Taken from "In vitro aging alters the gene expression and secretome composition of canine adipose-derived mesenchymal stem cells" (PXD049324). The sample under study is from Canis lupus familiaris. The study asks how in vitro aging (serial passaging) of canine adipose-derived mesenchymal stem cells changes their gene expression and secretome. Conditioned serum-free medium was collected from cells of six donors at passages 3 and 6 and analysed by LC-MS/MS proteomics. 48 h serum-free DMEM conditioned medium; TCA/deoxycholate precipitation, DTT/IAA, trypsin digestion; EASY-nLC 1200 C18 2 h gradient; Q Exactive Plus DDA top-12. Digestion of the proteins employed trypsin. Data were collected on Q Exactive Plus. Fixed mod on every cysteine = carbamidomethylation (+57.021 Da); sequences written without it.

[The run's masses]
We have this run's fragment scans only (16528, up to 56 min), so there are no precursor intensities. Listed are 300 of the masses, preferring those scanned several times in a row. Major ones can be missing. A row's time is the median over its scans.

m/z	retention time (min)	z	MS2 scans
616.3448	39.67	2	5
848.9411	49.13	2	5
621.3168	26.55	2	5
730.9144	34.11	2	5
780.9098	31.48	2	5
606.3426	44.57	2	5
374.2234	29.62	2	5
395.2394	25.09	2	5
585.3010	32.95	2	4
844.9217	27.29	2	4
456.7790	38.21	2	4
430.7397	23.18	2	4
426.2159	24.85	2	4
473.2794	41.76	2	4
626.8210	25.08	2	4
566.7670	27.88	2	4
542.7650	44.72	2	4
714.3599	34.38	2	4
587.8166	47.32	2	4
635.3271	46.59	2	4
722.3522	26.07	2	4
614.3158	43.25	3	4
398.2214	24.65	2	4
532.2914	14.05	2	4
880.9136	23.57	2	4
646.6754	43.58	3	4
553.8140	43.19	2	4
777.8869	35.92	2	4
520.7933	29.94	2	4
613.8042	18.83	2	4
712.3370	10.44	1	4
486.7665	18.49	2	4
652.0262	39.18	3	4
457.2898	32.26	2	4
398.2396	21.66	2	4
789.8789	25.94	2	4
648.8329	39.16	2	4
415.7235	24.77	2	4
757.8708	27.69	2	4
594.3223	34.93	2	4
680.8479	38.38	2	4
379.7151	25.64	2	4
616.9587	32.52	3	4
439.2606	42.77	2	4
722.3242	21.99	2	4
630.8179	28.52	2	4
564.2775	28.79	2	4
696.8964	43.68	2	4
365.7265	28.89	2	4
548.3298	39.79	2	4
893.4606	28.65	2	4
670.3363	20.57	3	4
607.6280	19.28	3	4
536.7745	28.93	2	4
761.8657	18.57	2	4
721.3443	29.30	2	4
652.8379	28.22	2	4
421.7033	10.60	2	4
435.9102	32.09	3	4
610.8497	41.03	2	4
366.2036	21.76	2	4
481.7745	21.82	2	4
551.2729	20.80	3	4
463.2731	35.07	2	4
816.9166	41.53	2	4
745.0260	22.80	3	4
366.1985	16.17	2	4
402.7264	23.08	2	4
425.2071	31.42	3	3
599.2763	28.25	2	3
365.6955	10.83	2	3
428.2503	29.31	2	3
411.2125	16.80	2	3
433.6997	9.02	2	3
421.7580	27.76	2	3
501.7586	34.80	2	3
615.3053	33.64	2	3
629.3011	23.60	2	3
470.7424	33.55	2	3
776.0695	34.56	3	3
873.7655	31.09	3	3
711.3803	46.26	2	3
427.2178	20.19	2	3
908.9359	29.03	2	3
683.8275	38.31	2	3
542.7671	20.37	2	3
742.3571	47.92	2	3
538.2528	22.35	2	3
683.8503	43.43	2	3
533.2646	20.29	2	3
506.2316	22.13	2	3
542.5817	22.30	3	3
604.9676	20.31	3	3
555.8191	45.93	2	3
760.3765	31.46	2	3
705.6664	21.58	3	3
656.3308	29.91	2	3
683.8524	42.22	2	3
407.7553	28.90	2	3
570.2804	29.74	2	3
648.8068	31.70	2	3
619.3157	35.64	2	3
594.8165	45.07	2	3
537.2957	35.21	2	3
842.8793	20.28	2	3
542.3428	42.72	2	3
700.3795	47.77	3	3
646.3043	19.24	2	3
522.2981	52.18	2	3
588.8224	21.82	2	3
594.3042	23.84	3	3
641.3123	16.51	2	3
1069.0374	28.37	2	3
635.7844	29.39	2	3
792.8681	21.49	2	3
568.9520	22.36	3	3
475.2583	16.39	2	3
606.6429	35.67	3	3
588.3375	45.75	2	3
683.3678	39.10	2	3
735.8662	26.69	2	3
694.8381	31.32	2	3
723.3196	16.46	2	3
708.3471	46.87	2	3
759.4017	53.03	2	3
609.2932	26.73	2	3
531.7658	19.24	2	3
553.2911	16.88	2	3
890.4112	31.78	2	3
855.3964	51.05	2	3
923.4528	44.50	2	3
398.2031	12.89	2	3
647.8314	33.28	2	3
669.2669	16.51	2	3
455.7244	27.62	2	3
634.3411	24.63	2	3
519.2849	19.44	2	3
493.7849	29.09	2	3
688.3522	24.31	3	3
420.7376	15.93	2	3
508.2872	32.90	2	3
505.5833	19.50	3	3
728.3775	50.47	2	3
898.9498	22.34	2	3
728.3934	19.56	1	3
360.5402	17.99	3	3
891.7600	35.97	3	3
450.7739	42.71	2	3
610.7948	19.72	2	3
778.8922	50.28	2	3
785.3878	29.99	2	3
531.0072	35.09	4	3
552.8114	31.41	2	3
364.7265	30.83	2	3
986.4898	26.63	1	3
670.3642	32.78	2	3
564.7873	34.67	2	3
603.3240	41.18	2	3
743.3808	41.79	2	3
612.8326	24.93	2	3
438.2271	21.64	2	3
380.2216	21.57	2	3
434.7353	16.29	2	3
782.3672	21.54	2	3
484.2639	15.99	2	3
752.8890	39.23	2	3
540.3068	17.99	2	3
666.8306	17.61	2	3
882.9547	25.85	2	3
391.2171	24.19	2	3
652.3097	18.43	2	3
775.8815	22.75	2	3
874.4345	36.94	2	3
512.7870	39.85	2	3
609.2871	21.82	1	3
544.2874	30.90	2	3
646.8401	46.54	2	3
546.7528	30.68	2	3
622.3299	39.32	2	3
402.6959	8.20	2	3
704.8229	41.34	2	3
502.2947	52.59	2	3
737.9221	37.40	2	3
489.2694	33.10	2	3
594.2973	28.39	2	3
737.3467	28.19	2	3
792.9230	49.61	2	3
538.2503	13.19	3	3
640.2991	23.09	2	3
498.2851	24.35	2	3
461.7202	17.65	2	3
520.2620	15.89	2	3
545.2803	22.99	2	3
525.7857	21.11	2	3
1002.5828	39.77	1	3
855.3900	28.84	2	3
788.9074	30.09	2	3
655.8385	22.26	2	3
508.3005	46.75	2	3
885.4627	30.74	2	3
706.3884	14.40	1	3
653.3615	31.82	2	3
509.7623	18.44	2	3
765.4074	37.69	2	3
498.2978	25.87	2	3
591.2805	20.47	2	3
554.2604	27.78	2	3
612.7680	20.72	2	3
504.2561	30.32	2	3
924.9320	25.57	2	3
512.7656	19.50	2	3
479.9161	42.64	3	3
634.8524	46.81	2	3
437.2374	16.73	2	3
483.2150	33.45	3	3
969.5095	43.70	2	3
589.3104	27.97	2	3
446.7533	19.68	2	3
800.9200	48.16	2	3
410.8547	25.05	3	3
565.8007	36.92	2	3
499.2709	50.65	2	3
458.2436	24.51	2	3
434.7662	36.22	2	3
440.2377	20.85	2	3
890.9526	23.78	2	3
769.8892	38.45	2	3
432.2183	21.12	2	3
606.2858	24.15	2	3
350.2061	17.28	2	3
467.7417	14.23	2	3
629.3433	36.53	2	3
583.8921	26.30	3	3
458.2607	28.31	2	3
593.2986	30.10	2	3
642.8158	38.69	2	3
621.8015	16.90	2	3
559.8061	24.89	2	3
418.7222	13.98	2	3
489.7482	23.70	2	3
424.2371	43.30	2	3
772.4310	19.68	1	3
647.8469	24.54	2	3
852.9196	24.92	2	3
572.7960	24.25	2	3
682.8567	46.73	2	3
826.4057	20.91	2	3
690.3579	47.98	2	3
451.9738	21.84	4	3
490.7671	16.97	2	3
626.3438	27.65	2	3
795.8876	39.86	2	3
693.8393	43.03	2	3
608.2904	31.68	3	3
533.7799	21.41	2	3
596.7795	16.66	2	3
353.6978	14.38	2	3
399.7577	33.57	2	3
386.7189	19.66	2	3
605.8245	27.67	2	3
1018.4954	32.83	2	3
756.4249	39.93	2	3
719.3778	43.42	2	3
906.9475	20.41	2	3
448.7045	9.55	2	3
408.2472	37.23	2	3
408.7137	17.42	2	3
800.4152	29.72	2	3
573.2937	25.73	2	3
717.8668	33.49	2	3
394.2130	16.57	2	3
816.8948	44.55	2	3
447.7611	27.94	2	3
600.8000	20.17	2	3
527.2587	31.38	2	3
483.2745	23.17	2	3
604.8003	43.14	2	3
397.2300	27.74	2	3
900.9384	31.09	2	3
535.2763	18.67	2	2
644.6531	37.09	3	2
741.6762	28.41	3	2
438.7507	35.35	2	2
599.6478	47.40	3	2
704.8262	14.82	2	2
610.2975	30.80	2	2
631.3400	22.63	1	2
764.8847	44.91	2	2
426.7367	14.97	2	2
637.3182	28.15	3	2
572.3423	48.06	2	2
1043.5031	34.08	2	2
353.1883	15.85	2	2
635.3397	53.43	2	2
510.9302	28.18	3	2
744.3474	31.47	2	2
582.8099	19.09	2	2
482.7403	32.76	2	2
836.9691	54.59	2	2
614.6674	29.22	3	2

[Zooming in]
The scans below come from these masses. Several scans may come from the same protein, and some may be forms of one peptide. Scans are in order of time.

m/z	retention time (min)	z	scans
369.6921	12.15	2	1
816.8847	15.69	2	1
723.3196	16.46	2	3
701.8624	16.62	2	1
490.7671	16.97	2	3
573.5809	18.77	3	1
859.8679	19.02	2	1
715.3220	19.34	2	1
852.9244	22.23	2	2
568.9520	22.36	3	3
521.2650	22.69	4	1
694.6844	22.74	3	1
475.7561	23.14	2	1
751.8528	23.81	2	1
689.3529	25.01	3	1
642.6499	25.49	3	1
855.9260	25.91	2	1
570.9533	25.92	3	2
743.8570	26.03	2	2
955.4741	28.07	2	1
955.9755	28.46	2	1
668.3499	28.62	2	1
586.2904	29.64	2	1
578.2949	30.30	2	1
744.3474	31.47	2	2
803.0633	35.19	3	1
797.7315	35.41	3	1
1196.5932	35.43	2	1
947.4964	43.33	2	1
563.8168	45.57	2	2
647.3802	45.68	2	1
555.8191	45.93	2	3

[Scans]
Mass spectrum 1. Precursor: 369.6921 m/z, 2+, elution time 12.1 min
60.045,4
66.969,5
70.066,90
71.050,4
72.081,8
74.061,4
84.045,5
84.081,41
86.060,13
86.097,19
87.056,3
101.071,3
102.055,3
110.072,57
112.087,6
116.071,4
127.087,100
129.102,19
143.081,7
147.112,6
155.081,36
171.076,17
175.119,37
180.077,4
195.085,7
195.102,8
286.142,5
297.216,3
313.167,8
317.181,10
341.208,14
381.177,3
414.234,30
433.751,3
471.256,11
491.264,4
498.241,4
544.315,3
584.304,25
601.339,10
Peak labels:
ion	m/z
imm. P	70.066
imm. E-H2O	84.045
imm. K-NH3	84.081
imm. E	102.055
a2	127.087
y1-H2O	129.102
y1	147.112
b2	155.081
PEGP internal	381.177
y6	584.304
Assignment: GPEGPPGK (70%)

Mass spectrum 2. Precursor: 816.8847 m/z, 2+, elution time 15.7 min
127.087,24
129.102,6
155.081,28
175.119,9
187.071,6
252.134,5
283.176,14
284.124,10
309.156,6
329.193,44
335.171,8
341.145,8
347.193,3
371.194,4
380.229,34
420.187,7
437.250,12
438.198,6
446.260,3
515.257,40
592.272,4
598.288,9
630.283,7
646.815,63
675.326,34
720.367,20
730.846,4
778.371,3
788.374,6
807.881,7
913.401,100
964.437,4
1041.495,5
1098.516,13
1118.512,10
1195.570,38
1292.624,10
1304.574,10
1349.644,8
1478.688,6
Peak labels:
ion	m/z
a2	127.087
b2	155.081
y1	175.119
EG internal	187.071
GPP internal	252.134
PGK internal	283.176
b3	284.124
GPPG internal	309.156
y3	329.193
b4	341.145
PPGK internal	380.229
b5-H2O	420.187
PGKPG internal	437.250
b5	438.198
y5	515.257
b7	592.272
y12^2	598.288
y6	630.283
y13^2	646.815
y14^2	675.326
b8	720.367
y15-H2O^2	730.846
y16^2	788.374
precursor-H2O^2	807.881
y9	913.401
y10	1041.495
y11	1098.516
b12	1118.512
y12	1195.570
y13	1292.624
b14	1304.574
y14	1349.644
y15	1478.688
Assignment: GPEGPPGKPGEDGEPGR (99%)

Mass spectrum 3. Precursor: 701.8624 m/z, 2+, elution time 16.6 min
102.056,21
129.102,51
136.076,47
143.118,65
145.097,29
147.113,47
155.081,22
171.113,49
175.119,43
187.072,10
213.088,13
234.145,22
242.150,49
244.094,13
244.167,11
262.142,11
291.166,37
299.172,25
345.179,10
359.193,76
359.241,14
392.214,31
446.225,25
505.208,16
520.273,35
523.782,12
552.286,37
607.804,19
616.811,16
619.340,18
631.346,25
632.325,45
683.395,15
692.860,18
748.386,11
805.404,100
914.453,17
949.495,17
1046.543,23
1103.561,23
Peak labels:
ion	m/z
imm. E	102.056
y1-H2O	129.102
a2	143.118
y1	147.113
b2	171.113
EG internal	187.072
y2	234.145
P[Oxidation]K internal	242.150
y3	291.166
GP[Oxidation]K internal	299.172
y4	392.214
y5-NH3	446.225
y6	520.273
y11^2	523.782
y12^2	552.286
y13-H2O^2	607.804
y13^2	616.811
y7	619.340
precursor-H2O^2	692.860
y8	748.386
y9	805.404
y11	1046.543
y12	1103.561
Assignment: GLEGP[Oxidation]KGEVGATGSK (70%)

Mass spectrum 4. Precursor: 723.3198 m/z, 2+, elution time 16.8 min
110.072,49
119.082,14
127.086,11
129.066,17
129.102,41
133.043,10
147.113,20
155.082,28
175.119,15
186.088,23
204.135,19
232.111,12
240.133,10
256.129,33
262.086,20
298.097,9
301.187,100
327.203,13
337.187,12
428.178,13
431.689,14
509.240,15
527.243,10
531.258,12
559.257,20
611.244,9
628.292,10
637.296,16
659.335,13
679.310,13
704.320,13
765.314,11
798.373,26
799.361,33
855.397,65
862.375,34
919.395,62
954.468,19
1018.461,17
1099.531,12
Peak labels: nothing assigned
Assignment: none found

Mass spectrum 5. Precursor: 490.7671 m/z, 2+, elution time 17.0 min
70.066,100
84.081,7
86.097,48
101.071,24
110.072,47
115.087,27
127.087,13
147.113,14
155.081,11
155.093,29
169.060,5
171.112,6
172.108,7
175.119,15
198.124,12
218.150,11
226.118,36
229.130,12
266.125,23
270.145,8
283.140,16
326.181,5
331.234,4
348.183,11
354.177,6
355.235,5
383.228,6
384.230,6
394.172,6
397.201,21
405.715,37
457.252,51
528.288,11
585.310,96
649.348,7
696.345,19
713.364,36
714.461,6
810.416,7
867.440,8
Peak labels:
ion	m/z
imm. P	70.066
imm. L/I	86.097
imm. Q	101.071
GP-CO internal	127.087
GP internal	155.081
b2	171.112
y1	175.119
PQ-CO internal	198.124
PQ internal	226.118
GPQ internal	283.140
PQGA internal	354.177
y8-NH3^2	397.201
y8^2	405.715
y4	457.252
y5	528.288
y6	585.310
y7-NH3	696.345
y7	713.364
y8	810.416
y9	867.440
Assignment: LGPQGAPGQR (99%)

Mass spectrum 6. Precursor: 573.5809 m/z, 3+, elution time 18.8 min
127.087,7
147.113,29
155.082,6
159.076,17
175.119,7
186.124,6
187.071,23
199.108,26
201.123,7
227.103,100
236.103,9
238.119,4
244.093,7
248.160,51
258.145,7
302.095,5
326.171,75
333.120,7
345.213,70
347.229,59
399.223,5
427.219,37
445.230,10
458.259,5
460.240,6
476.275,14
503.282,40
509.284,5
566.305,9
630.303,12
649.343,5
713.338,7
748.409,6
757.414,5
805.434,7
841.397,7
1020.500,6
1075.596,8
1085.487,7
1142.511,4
Peak labels: nothing assigned
Assignment: no reliable match

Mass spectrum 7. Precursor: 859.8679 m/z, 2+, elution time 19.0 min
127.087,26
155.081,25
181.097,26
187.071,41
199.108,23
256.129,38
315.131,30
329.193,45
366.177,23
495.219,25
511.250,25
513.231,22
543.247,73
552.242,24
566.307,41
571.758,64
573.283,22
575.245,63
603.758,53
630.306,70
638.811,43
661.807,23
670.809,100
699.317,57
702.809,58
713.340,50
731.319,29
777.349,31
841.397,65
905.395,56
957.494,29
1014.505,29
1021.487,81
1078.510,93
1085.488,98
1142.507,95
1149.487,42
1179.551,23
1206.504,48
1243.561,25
Peak labels:
ion	m/z
b2	187.071
GPT internal	256.129
b4	315.131
y3	329.193
b6-H2O	495.219
b6	513.231
y11-CH4SO^2	543.247
b7-H2O	552.242
y6-CH4SO	566.307
y12-CH4SO^2	571.758
y5	573.283
y11^2	575.245
y12^2	603.758
y6	630.306
y14-CH4SO^2	670.809
y15-CH4SO^2	699.317
y14^2	702.809
y7-CH4SO	713.340
y15^2	731.319
y9-CH4SO	841.397
y9	905.395
y11-CH4SO	1085.488
y12-CH4SO	1142.507
y11	1149.487
y12	1206.504
y13-CH4SO	1243.561
Assignment: GEAGPTGPM[Oxidation]GAM[Oxidation]GPM[Oxidation]GPR (45%) / GEAGPTGPM[Oxidation]GAM[Oxidation]GP[Oxidation]MGPR (15%) / GEAGPTGP[Oxidation]MGAM[Oxidation]GPM[Oxidation]GPR (10%)

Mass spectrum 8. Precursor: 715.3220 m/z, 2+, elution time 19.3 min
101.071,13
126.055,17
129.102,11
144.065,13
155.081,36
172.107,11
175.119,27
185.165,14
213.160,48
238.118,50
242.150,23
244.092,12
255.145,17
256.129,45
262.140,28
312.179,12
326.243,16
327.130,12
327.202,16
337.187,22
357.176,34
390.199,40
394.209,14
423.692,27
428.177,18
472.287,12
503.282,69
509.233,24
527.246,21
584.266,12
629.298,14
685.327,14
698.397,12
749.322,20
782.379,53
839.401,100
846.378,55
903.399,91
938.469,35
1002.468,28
Peak labels:
ion	m/z
y1	175.119
PGT-H2O internal	238.118
PGT internal	256.129
b4	327.130
y8^2	423.692
b5	428.177
b6-H2O	509.233
b6	527.246
b7	584.266
y13^2	629.298
y7-CH4SO	685.327
y7	749.322
y8-CH4SO	782.379
y9-CH4SO	839.401
y8	846.378
y9	903.399
y10-CH4SO	938.469
y10	1002.468
Assignment: GDPGTVGPPGSM[Oxidation]GER (99%)

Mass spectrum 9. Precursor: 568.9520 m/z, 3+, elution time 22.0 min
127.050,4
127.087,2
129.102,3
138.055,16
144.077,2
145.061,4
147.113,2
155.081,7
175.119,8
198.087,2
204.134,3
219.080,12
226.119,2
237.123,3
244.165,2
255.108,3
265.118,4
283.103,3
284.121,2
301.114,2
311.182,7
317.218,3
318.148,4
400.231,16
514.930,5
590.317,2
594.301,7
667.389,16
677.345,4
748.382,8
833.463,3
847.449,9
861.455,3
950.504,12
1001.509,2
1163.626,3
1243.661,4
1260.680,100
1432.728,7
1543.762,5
Peak labels:
ion	m/z
b2-H2O	127.050
PG-CO internal	127.087
b2	145.061
PG internal	155.081
y1	175.119
PGA internal	226.119
b3-H2O	255.108
QGD internal	301.114
PGR internal	311.182
y4	400.231
PGRPGE internal	594.301
y7	667.389
y10	950.504
y12	1163.626
y13-NH3	1243.661
y13	1260.680
y15	1432.728
y16-NH3	1543.762
Assignment: GSQGDPGRPGEPGLPGAR (90%)

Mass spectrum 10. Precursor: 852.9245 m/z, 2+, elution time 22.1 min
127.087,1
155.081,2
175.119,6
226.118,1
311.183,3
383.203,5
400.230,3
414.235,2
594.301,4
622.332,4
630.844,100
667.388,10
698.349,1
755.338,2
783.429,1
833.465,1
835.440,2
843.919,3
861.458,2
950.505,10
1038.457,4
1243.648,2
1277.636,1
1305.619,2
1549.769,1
Same neutral mass as scan 9, at another charge and at about the same time. The peaks in common include scan 9's y1, y4, y7 and y10.
Peak labels:
ion	m/z
PG-CO internal	127.087
PG internal	155.081
y1	175.119
PGA internal	226.118
PGR internal	311.183
y4-NH3	383.203
y4	400.230
PGRPGE internal	594.301
y13-NH3^2	622.332
y13^2	630.844
y7	667.388
b8	755.338
y9-H2O	835.440
precursor-H2O^2	843.919
y10	950.505
b11	1038.457
y13-NH3	1243.648
b14	1305.619
Assignment: GSQGDPGRPGEPGLPGAR (90%)

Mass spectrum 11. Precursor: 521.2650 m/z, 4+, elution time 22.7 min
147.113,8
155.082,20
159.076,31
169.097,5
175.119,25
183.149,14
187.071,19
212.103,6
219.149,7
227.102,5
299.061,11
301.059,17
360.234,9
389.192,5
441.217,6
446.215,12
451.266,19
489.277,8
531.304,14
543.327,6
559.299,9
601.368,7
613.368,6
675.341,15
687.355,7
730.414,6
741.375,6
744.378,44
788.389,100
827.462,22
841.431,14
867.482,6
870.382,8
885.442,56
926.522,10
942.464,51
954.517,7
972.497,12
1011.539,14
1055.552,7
Peak labels:
ion	m/z
PG internal	155.082
a2	159.076
y1	175.119
b2	187.071
EP internal	227.102
y3	360.234
PGPH internal	389.192
PGPHG internal	446.215
y4	489.277
PGPHGI internal	559.299
y6	675.341
y7	788.389
y8	885.442
y9	942.464
y10	1055.552
Assignment: GEPGPHGIQGPIGPP[Oxidation]GEEGKR (40%)

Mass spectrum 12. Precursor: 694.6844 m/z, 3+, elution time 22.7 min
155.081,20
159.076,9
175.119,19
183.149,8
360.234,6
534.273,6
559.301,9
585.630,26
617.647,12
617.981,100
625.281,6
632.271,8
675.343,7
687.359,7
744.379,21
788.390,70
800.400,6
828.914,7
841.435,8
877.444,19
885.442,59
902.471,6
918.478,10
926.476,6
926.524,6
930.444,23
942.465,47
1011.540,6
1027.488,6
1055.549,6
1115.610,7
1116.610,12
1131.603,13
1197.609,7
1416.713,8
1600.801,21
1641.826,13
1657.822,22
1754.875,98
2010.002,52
Peak labels:
ion	m/z
a2	159.076
y1	175.119
y3	360.234
PGPHGI internal	559.301
y6	675.343
y7	788.390
y8	885.442
b10	930.444
y9	942.465
b11	1027.488
y10	1055.549
b13	1197.609
Assignment: GEPGPHGIQGPIGPP[Oxidation]GEEGKR (40%)

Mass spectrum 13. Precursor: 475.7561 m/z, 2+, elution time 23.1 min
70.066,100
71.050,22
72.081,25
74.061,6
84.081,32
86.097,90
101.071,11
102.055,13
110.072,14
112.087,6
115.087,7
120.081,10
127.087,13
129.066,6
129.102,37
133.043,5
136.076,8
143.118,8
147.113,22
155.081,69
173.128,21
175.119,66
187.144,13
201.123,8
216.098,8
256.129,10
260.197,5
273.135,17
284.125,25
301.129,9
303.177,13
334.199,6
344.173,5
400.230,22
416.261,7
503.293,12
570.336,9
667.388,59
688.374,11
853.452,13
Relative to scan 9, the neutral mass is about 754.34 Da lighter. The peaks in common include that scan's y1, y4 and y7.
Peak labels:
ion	m/z
imm. P	70.066
imm. L/I	86.097
GA-CO internal	101.071
imm. E	102.055
imm. R-NH3	112.087
a2	127.087
GA internal	129.066
b2	155.081
y1	175.119
a3	256.129
b3	284.125
y3	303.177
y7^2	334.199
y4	400.230
y6	570.336
y7	667.388
y9	853.452
Assignment: PGEPGLPGAR (99%)

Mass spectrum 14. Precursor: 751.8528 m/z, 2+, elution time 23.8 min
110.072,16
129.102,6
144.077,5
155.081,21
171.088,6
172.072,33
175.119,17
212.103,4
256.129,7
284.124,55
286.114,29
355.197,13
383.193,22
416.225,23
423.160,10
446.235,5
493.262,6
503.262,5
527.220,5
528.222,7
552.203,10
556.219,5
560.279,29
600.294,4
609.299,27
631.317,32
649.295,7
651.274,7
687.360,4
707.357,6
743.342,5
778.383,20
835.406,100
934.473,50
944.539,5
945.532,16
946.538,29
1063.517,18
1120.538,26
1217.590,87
Peak labels:
ion	m/z
a2	144.077
PG internal	155.081
b2	172.072
y1	175.119
NP internal	212.103
PGE internal	284.124
b3	286.114
PGEV internal	383.193
y4	416.225
b5-NH3	423.160
y5	503.262
b6-NH3	552.203
y6	560.279
y13-H2O^2	600.294
y13^2	609.299
y7	631.317
b7-NH3	651.274
precursor-NH3^2	743.342
y8	778.383
y9	835.406
y10	934.473
y11	1063.517
y12	1120.538
y13	1217.590
Assignment: NGNPGEVGFAGSP[Oxidation]GAR (70%)

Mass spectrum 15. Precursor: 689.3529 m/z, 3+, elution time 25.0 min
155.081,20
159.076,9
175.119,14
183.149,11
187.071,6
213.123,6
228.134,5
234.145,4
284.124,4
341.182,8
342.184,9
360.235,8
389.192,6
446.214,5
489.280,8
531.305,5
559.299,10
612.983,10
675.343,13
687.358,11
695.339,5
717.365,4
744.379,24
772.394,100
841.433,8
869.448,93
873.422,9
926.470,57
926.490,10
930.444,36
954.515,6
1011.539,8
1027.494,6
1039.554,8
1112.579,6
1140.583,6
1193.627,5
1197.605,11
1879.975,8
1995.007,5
Peak labels:
ion	m/z
PG internal	155.081
a2	159.076
y1	175.119
b2	187.071
b3	284.124
y3	360.235
PGPH internal	389.192
PGPHG internal	446.214
y4	489.280
PGPHGI internal	559.299
y6	675.343
b15-H2O^2	687.358
y7	772.394
y8	869.448
b9	873.422
y9	926.470
b10	930.444
b11	1027.494
y10	1039.554
a12	1112.579
b12	1140.583
y12	1193.627
b13	1197.605
y19	1879.975
Assignment: GEPGPHGIQGPIGPPGEEGKR (99%)

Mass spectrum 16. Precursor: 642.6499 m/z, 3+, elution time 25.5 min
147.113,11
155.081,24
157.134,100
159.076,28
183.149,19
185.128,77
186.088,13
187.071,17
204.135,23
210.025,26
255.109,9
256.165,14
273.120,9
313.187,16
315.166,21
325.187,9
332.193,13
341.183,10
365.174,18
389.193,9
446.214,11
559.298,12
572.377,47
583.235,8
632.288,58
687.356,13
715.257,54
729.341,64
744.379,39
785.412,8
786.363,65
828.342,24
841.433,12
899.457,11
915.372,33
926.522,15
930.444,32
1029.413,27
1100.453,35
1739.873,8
Peak labels:
ion	m/z
y1	147.113
a2	159.076
b2	187.071
y2	204.135
y3-H2O	315.166
GPIG internal	325.187
y7^2	365.174
PGPH internal	389.193
PGPHG internal	446.214
PGPHGI internal	559.298
PP[Oxidation]GEEG internal	583.235
y7	729.341
y8	786.363
b10	930.444
y18	1739.873
Assignment: GEPGPHGIQGPIGPP[Oxidation]GEEGK (40%)

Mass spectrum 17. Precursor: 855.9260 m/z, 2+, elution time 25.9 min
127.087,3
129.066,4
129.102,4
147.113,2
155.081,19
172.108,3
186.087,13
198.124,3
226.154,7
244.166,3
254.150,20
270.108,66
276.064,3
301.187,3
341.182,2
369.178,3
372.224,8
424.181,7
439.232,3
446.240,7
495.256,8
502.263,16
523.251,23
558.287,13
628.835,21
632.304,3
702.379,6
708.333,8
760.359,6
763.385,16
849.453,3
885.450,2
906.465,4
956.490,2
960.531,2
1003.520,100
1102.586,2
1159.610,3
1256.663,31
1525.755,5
Peak labels: nothing assigned
Assignment: unassigned

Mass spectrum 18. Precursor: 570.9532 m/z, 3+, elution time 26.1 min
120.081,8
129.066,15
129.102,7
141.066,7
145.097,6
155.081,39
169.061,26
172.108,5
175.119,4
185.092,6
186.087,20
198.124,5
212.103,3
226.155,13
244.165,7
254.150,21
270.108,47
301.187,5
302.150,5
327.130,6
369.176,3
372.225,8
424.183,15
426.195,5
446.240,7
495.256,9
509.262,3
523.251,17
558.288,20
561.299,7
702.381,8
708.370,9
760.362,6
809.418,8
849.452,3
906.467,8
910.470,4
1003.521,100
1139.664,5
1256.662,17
Peak labels: nothing assigned
Assignment: not identified

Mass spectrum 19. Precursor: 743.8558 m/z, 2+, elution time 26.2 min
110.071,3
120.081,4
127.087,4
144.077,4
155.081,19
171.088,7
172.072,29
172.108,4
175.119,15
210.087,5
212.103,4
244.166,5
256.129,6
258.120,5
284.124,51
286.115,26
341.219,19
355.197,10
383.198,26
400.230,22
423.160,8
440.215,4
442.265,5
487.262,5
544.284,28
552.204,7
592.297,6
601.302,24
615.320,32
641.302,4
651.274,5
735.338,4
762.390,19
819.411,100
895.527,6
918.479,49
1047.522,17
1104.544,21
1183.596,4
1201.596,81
Peak labels:
ion	m/z
imm. F	120.081
PG-CO internal	127.087
a2	144.077
PG internal	155.081
b2	172.072
y1	175.119
NP internal	212.103
a3	258.120
PGE internal	284.124
b3	286.115
y4	400.230
b5-NH3	423.160
PGEVG internal	440.215
y5	487.262
y6	544.284
b6-NH3	552.204
y13-H2O^2	592.297
y13^2	601.302
y7	615.320
b7-NH3	651.274
precursor-NH3^2	735.338
y8	762.390
y9	819.411
y10	918.479
y11	1047.522
y12	1104.544
y13-H2O	1183.596
y13	1201.596
Assignment: NGNPGEVGFAGSPGAR (99%)

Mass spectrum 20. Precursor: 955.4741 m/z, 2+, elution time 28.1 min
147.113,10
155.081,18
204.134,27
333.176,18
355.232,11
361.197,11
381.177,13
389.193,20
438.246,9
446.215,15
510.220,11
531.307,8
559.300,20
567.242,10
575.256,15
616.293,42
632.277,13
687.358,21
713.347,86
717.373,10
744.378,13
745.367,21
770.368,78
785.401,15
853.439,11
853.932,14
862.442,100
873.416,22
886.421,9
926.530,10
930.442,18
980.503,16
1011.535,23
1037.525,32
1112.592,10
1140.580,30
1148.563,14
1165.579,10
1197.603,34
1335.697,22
Relative to scan 15, this peptide measures about 156.10 Da lighter. Recurring here: that scan's b9, b10, b12 and b13. Moved by the same mass: that scan's y3 to 204.134 (y2 here), y4 to 333.176 (y3 here), y7 to 616.293 (y6 here), y8 to 713.347 (y7 here), y9 to 770.368 (y8 here).
Peak labels:
ion	m/z
y1	147.113
PG internal	155.081
y2	204.134
y3	333.176
EPGP internal	381.177
PGPH internal	389.193
PGPHG internal	446.215
PPGEE internal	510.220
PGPHGI internal	559.300
PPGEEG internal	567.242
b6	575.256
y6	616.293
b7	632.277
b15-H2O^2	687.358
y7	713.347
b8	745.367
y8	770.368
y16^2	785.401
y18-H2O^2	853.439
y18-NH3^2	853.932
y18^2	862.442
b9	873.416
b10	930.442
y10	980.503
y11	1037.525
b12	1140.580
y12-NH3	1148.563
y12	1165.579
b13	1197.603
y14	1335.697
Assignment: GEPGPHGIQGPIGPPGEEGK (99%)

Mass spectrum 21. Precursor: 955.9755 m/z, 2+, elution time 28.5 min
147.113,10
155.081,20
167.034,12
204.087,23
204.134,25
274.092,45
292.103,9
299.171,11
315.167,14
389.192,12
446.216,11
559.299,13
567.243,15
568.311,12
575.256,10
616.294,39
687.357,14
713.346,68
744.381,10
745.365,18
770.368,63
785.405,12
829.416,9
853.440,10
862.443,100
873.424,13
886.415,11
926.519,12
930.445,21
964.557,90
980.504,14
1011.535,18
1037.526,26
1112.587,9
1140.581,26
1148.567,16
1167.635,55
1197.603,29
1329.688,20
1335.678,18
Peak labels:
ion	m/z
y1	147.113
PG internal	155.081
y2	204.134
GIQ internal	299.171
y3-H2O	315.167
PGPH internal	389.192
PGPHG internal	446.216
PGPHGI internal	559.299
PPGEEG internal	567.243
b6	575.256
y6	616.294
b15-H2O^2	687.357
y7	713.346
b8	745.365
y8	770.368
y16^2	785.405
y18-H2O^2	853.440
y18^2	862.443
b9	873.424
b10	930.445
y10	980.504
y11	1037.526
a12	1112.587
b12	1140.581
y12-NH3	1148.567
b13	1197.603
Assignment: GEPGPHGIQGPIGPPGEEGK via the M+1 peak (99%)

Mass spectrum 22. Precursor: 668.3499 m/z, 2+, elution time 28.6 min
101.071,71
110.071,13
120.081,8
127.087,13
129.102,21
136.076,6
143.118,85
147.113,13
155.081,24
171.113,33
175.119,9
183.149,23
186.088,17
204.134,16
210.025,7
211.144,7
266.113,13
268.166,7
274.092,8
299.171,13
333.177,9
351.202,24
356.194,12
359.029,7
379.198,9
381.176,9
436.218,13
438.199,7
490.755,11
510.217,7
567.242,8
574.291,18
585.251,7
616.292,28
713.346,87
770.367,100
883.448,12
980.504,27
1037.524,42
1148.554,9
Relative to scan 20, this peptide measures about 574.25 Da lighter. Shared peaks include that scan's y1, y2, y3, y6, y7, y8, y10 and y11. Moved by the same mass: scan 20's b8 to 171.113 (b2 here), b9 to 299.171 (b3 here), b10 to 356.194 (b4 here).
Peak labels:
ion	m/z
imm. Q	101.071
GP-CO internal	127.087
y1-H2O	129.102
a2	143.118
y1	147.113
GP internal	155.081
b2	171.113
PI-CO internal	183.149
QG internal	186.088
y2	204.134
PI internal	211.144
GPI internal	268.166
b3	299.171
y3	333.177
b4	356.194
PPGE internal	381.176
b5-NH3	436.218
y10^2	490.755
PPGEE internal	510.217
PPGEEG internal	567.242
y12-H2O^2	574.291
y6	616.292
y7	713.346
y8	770.367
y9	883.448
y10	980.504
y11	1037.524
y12-NH3	1148.554
Assignment: GIQGPIGPPGEEGK (99%)

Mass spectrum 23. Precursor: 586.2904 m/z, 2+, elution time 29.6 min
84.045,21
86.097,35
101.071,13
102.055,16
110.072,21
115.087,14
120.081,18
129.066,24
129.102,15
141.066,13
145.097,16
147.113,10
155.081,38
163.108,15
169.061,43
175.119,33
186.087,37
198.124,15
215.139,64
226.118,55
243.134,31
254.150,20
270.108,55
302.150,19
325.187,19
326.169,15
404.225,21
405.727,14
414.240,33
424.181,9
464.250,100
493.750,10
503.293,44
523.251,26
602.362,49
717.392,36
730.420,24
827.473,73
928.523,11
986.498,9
Peak labels:
ion	m/z
imm. Q-NH3	84.045
imm. Q	101.071
imm. F	120.081
y1-H2O	129.102
y1	147.113
b2-NH3	169.061
b2	186.087
PGV internal	254.150
PGD internal	270.108
PGDPG internal	424.181
y4	464.250
y10^2	493.750
PGDPGV internal	523.251
y7	717.392
y10	986.498
Assignment: GQPGDPGVP[Oxidation]GFK (40%)

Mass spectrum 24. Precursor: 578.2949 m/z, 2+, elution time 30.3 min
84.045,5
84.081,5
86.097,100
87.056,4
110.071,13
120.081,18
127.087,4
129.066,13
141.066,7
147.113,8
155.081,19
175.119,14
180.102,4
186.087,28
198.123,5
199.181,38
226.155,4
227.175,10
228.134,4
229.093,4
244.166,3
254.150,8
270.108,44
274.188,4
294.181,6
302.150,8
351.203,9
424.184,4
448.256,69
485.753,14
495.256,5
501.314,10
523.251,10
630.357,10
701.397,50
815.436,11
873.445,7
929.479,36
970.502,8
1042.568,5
Peak labels:
ion	m/z
imm. Q-NH3	84.045
imm. K-NH3	84.081
imm. F	120.081
y1	147.113
b2	186.087
PGV internal	254.150
PGD internal	270.108
y2	294.181
PGF internal	302.150
y3	351.203
PGDPG internal	424.184
y4	448.256
y10^2	485.753
PGDPGV internal	523.251
y7	701.397
y9	873.445
y10	970.502
Assignment: GQPGDPGVPGFK (99%)
Probable co-eluting peptide: IINNAENLVR [z=2] - y1 175.119, b2 227.175, y2 274.188, y4 501.314, y5 630.357, y7 815.436, y8 929.479, y9 1042.568

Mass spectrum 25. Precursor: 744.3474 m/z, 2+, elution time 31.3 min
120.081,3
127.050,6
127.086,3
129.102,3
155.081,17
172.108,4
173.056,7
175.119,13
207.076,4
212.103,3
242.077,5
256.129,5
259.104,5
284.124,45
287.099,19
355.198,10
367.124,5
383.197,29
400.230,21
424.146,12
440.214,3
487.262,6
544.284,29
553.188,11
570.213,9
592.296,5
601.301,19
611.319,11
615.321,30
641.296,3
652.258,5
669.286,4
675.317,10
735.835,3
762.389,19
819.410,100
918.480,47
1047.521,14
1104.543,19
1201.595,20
Compared with scan 19, this peptide measures about 0.98 Da heavier. The peaks in common include scan 19's y7, y8, y9, y10, y11, y12, y13 and y13^2. Shifted by that mass: scan 19's b2 to 173.056, b3 to 287.099.
Peak labels:
ion	m/z
imm. F	120.081
PG-CO internal	127.086
PG internal	155.081
b2	173.056
y1	175.119
NP internal	212.103
a3	259.104
PGE internal	284.124
b3	287.099
b4-NH3	367.124
y4	400.230
b5-NH3	424.146
PGEVG internal	440.214
y5	487.262
y6	544.284
b6-NH3	553.188
b6	570.213
y13-H2O^2	592.296
y13^2	601.301
y7	615.321
b7-NH3	652.258
b7	669.286
precursor-NH3^2	735.835
y8	762.389
y9	819.410
y10	918.480
y11	1047.521
y12	1104.543
y13	1201.595
Assignment: N[Deamidated]GNPGEVGFAGSPGAR (90%) / NGN[Deamidated]PGEVGFAGSPGAR (5%)

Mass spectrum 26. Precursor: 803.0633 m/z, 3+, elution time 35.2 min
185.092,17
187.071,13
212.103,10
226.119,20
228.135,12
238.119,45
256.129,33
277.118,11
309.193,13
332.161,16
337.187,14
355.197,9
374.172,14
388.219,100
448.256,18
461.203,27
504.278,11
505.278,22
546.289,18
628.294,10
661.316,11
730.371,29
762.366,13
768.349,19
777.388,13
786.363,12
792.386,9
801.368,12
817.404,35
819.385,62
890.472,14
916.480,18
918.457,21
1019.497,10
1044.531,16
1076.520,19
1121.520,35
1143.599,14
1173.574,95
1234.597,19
Peak labels:
ion	m/z
b2	187.071
TGP-H2O internal	238.119
TGP internal	256.129
PGTV internal	355.197
y4	388.219
PPGPV internal	448.256
PPGPVG internal	505.278
y6	546.289
y7	661.316
y8	762.366
b9	792.386
y9-H2O	801.368
y9	819.385
y10	918.457
y11	1019.497
y12	1076.520
b13	1121.520
y13	1173.574
b14	1234.597
Assignment: GETGPPGPVGSQGLPGTVGTDGTP[Oxidation]GAK (40%)

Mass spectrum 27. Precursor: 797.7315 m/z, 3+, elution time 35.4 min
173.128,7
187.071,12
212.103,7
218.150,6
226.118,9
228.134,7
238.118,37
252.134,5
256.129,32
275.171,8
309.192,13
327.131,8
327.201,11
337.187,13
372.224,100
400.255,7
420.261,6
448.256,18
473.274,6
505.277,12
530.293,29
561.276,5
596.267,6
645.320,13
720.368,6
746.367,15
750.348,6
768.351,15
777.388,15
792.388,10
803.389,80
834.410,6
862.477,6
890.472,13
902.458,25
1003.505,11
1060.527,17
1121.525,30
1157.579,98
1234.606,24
Peak labels:
ion	m/z
b2	187.071
y2	218.150
PGA internal	226.118
y5-H2O^2	228.134
TGP-H2O internal	238.118
GPP internal	252.134
TGP internal	256.129
y3	275.171
b4-H2O	327.131
y4	372.224
PPGPV internal	448.256
y5	473.274
PPGPVG internal	505.277
y6	530.293
b7	596.267
y7	645.320
y8	746.367
b9	792.388
y9	803.389
y10	902.458
y11	1003.505
y12	1060.527
b13	1121.525
y13	1157.579
b14	1234.606
Assignment: GETGPPGPVGSQGLPGTVGTDGTPGAK (99%)

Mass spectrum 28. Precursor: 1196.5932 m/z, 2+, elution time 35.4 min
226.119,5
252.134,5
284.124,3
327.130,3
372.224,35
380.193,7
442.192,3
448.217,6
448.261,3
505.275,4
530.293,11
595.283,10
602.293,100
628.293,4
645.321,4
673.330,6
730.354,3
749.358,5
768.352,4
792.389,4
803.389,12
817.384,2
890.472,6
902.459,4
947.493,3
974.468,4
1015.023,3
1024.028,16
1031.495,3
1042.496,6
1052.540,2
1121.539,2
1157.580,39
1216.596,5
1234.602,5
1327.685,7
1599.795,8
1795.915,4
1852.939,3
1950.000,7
Peak labels:
ion	m/z
PGA internal	226.119
GPP internal	252.134
b4-H2O	327.130
y4	372.224
b5	442.192
PPGPVG internal	505.275
y6	530.293
y7-NH3	628.293
y7	645.321
b9	792.389
y9	803.389
y10	902.459
y23-H2O^2	1015.023
y23^2	1024.028
y24^2	1052.540
y13	1157.580
b14-H2O	1216.596
b14	1234.602
y15	1327.685
y18	1599.795
y20	1795.915
y21	1852.939
y22	1950.000
Assignment: GETGPPGPVGSQGLPGTVGTDGTPGAK via the M+1 peak (99%)

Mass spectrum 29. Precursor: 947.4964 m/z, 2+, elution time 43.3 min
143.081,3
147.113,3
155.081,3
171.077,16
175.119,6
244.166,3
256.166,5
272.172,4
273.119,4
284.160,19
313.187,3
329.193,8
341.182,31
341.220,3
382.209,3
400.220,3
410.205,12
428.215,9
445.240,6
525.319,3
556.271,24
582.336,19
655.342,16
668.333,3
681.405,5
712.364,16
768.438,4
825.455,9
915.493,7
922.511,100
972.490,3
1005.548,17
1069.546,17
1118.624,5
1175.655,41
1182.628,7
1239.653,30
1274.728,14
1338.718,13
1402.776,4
Peak labels:
ion	m/z
a2	143.081
PG internal	155.081
b2	171.077
y1	175.119
a3	256.166
y2	272.172
GSQ internal	273.119
b3	284.160
a4	313.187
y3	329.193
b4	341.182
a5	400.220
b5-H2O	410.205
b5	428.215
y5	525.319
b6	556.271
y6	582.336
b7	655.342
y7	681.405
b8	712.364
y8	768.438
b9	825.455
precursor-CH4SO^2	915.493
y10	922.511
b10	972.490
y11-CH4SO	1005.548
y13-CH4SO	1175.655
y12	1182.628
y13	1239.653
y14-CH4SO	1274.728
y14	1338.718
y15-CH4SO	1402.776
Assignment: [Delta:H(2)C(2)]-SGLGSQVGLM[Oxidation]PGSVGPVGPR (90%)

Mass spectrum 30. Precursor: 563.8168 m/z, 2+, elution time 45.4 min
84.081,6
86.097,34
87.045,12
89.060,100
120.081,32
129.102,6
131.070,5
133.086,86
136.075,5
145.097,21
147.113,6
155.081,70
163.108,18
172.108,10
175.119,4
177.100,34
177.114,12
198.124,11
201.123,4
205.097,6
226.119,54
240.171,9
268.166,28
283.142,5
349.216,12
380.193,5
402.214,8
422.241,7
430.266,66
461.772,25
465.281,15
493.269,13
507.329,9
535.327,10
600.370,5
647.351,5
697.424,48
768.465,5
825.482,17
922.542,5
Peak labels:
ion	m/z
imm. K-NH3	84.081
imm. L/I	86.097
imm. F	120.081
y1-H2O	129.102
y1	147.113
a2	177.100
b2	205.097
PGA internal	226.119
PGL internal	268.166
GAPG internal	283.142
y7^2	349.216
PGAPG internal	380.193
y4	430.266
y10^2	461.772
y6	600.370
y7	697.424
y8	768.465
y9	825.482
y10	922.542
Assignment: GFPGAPGLP[Oxidation]GLK (70%)

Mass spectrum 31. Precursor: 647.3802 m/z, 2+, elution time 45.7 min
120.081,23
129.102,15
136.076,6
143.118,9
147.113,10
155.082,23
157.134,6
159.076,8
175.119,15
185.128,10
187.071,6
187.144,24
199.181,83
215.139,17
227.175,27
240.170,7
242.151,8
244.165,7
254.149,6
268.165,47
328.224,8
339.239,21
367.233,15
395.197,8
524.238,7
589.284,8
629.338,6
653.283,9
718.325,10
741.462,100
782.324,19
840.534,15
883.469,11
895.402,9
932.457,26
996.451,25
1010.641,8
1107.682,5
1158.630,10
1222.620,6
Peak labels:
ion	m/z
a2	159.076
y1	175.119
b2	187.071
PGL internal	268.165
PGLV internal	367.233
y7	741.462
y8	840.534
y10	1010.641
y11	1107.682
Assignment: GEPGLVPVVTGIR (90%)

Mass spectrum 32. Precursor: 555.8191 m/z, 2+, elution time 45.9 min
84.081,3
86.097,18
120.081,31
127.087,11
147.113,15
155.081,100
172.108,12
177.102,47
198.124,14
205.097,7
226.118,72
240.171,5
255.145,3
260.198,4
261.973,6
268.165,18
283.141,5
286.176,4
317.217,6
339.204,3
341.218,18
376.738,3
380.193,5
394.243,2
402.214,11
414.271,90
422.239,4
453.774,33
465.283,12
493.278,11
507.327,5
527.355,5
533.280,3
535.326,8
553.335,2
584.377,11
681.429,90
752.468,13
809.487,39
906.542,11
Peak labels:
ion	m/z
imm. K-NH3	84.081
imm. L/I	86.097
imm. F	120.081
PG-CO internal	127.087
y1	147.113
PG internal	155.081
a2	177.102
b2	205.097
PGA internal	226.118
y2	260.198
PGL internal	268.165
GAPG internal	283.141
y3	317.217
APGL internal	339.204
y7^2	341.218
y8^2	376.738
PGAPG internal	380.193
y4	414.271
PGLPG internal	422.239
y10^2	453.774
PGAPGL internal	493.278
y5	527.355
PGLPGL internal	535.326
y6	584.377
y7	681.429
y8	752.468
y9	809.487
y10	906.542
Assignment: GFPGAPGLPGLK (99%)

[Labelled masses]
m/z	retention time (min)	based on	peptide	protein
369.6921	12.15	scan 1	GPEGPPGK (uncertain)	COL5A2, if the peptide is right
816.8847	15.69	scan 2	GPEGPPGKPGEDGEPGR	COL5A2
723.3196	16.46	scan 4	no label	-
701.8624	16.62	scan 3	GLEGP[Oxidation]KGEVGATGSK (uncertain)	COL5A2, if the peptide is right
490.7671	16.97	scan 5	LGPQGAPGQR	COL5A2
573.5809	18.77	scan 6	no label	-
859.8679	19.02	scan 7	GEAGPTGPM[Oxidation]GAM[Oxidation]GPM[Oxidation]GPR (only a guess)	COL5A2, if the peptide is right
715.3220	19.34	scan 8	GDPGTVGPPGSM[Oxidation]GER	COL5A2
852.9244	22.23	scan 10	GSQGDPGRPGEPGLPGAR	COL5A2
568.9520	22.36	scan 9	GSQGDPGRPGEPGLPGAR	COL5A2
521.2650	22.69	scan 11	GEPGPHGIQGPIGPP[Oxidation]GEEGKR (only a guess)	COL5A2, if the peptide is right
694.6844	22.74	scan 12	GEPGPHGIQGPIGPP[Oxidation]GEEGKR (only a guess)	COL5A2, if the peptide is right
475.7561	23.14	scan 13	PGEPGLPGAR	COL5A2
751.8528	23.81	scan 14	NGNPGEVGFAGSP[Oxidation]GAR (uncertain)	COL5A2, if the peptide is right
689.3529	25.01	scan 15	GEPGPHGIQGPIGPPGEEGKR	COL5A2
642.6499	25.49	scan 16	GEPGPHGIQGPIGPP[Oxidation]GEEGK (only a guess)	COL5A2, if the peptide is right
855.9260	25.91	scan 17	no label	-
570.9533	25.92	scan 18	no label	-
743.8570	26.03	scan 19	NGNPGEVGFAGSPGAR	COL5A2
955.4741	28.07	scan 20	GEPGPHGIQGPIGPPGEEGK	COL5A2
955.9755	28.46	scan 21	GEPGPHGIQGPIGPPGEEGK via the M+1 peak	COL5A2
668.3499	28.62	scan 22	GIQGPIGPPGEEGK	COL5A2
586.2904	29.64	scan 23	GQPGDPGVP[Oxidation]GFK (only a guess)	COL5A2, if the peptide is right
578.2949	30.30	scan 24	GQPGDPGVPGFK	COL5A2
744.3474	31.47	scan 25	N[Deamidated]GNPGEVGFAGSPGAR (site uncertain)	COL5A2
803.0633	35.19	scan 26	GETGPPGPVGSQGLPGTVGTDGTP[Oxidation]GAK (only a guess)	COL5A2, if the peptide is right
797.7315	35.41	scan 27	GETGPPGPVGSQGLPGTVGTDGTPGAK	COL5A2
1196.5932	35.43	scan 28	GETGPPGPVGSQGLPGTVGTDGTPGAK via the M+1 peak	COL5A2
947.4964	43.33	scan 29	[Delta:H(2)C(2)]-SGLGSQVGLM[Oxidation]PGSVGPVGPR	COL5A2
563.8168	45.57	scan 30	GFPGAPGLP[Oxidation]GLK (uncertain)	COL5A2, if the peptide is right
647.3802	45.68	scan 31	GEPGLVPVVTGIR	COL5A2
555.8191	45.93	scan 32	GFPGAPGLPGLK	COL5A2

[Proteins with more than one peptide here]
- Scans 2, 5, 8, 9, 10, 13, 15, 19, 20, 21, 22, 24, 25, 27, 28, 29, 31 and 32: 14 peptides of Collagen type V alpha 2 chain (COL5A2, A0A8C0N620). These scans cover residues 116-128, 202-221, 255-299, 347-356, 405-431, 465-476, 483-503, 507-521 and 555-572 of its 1499 residues. Scans 1, 3, 7, 11, 12, 14, 16, 23, 26 and 30 may belong here too.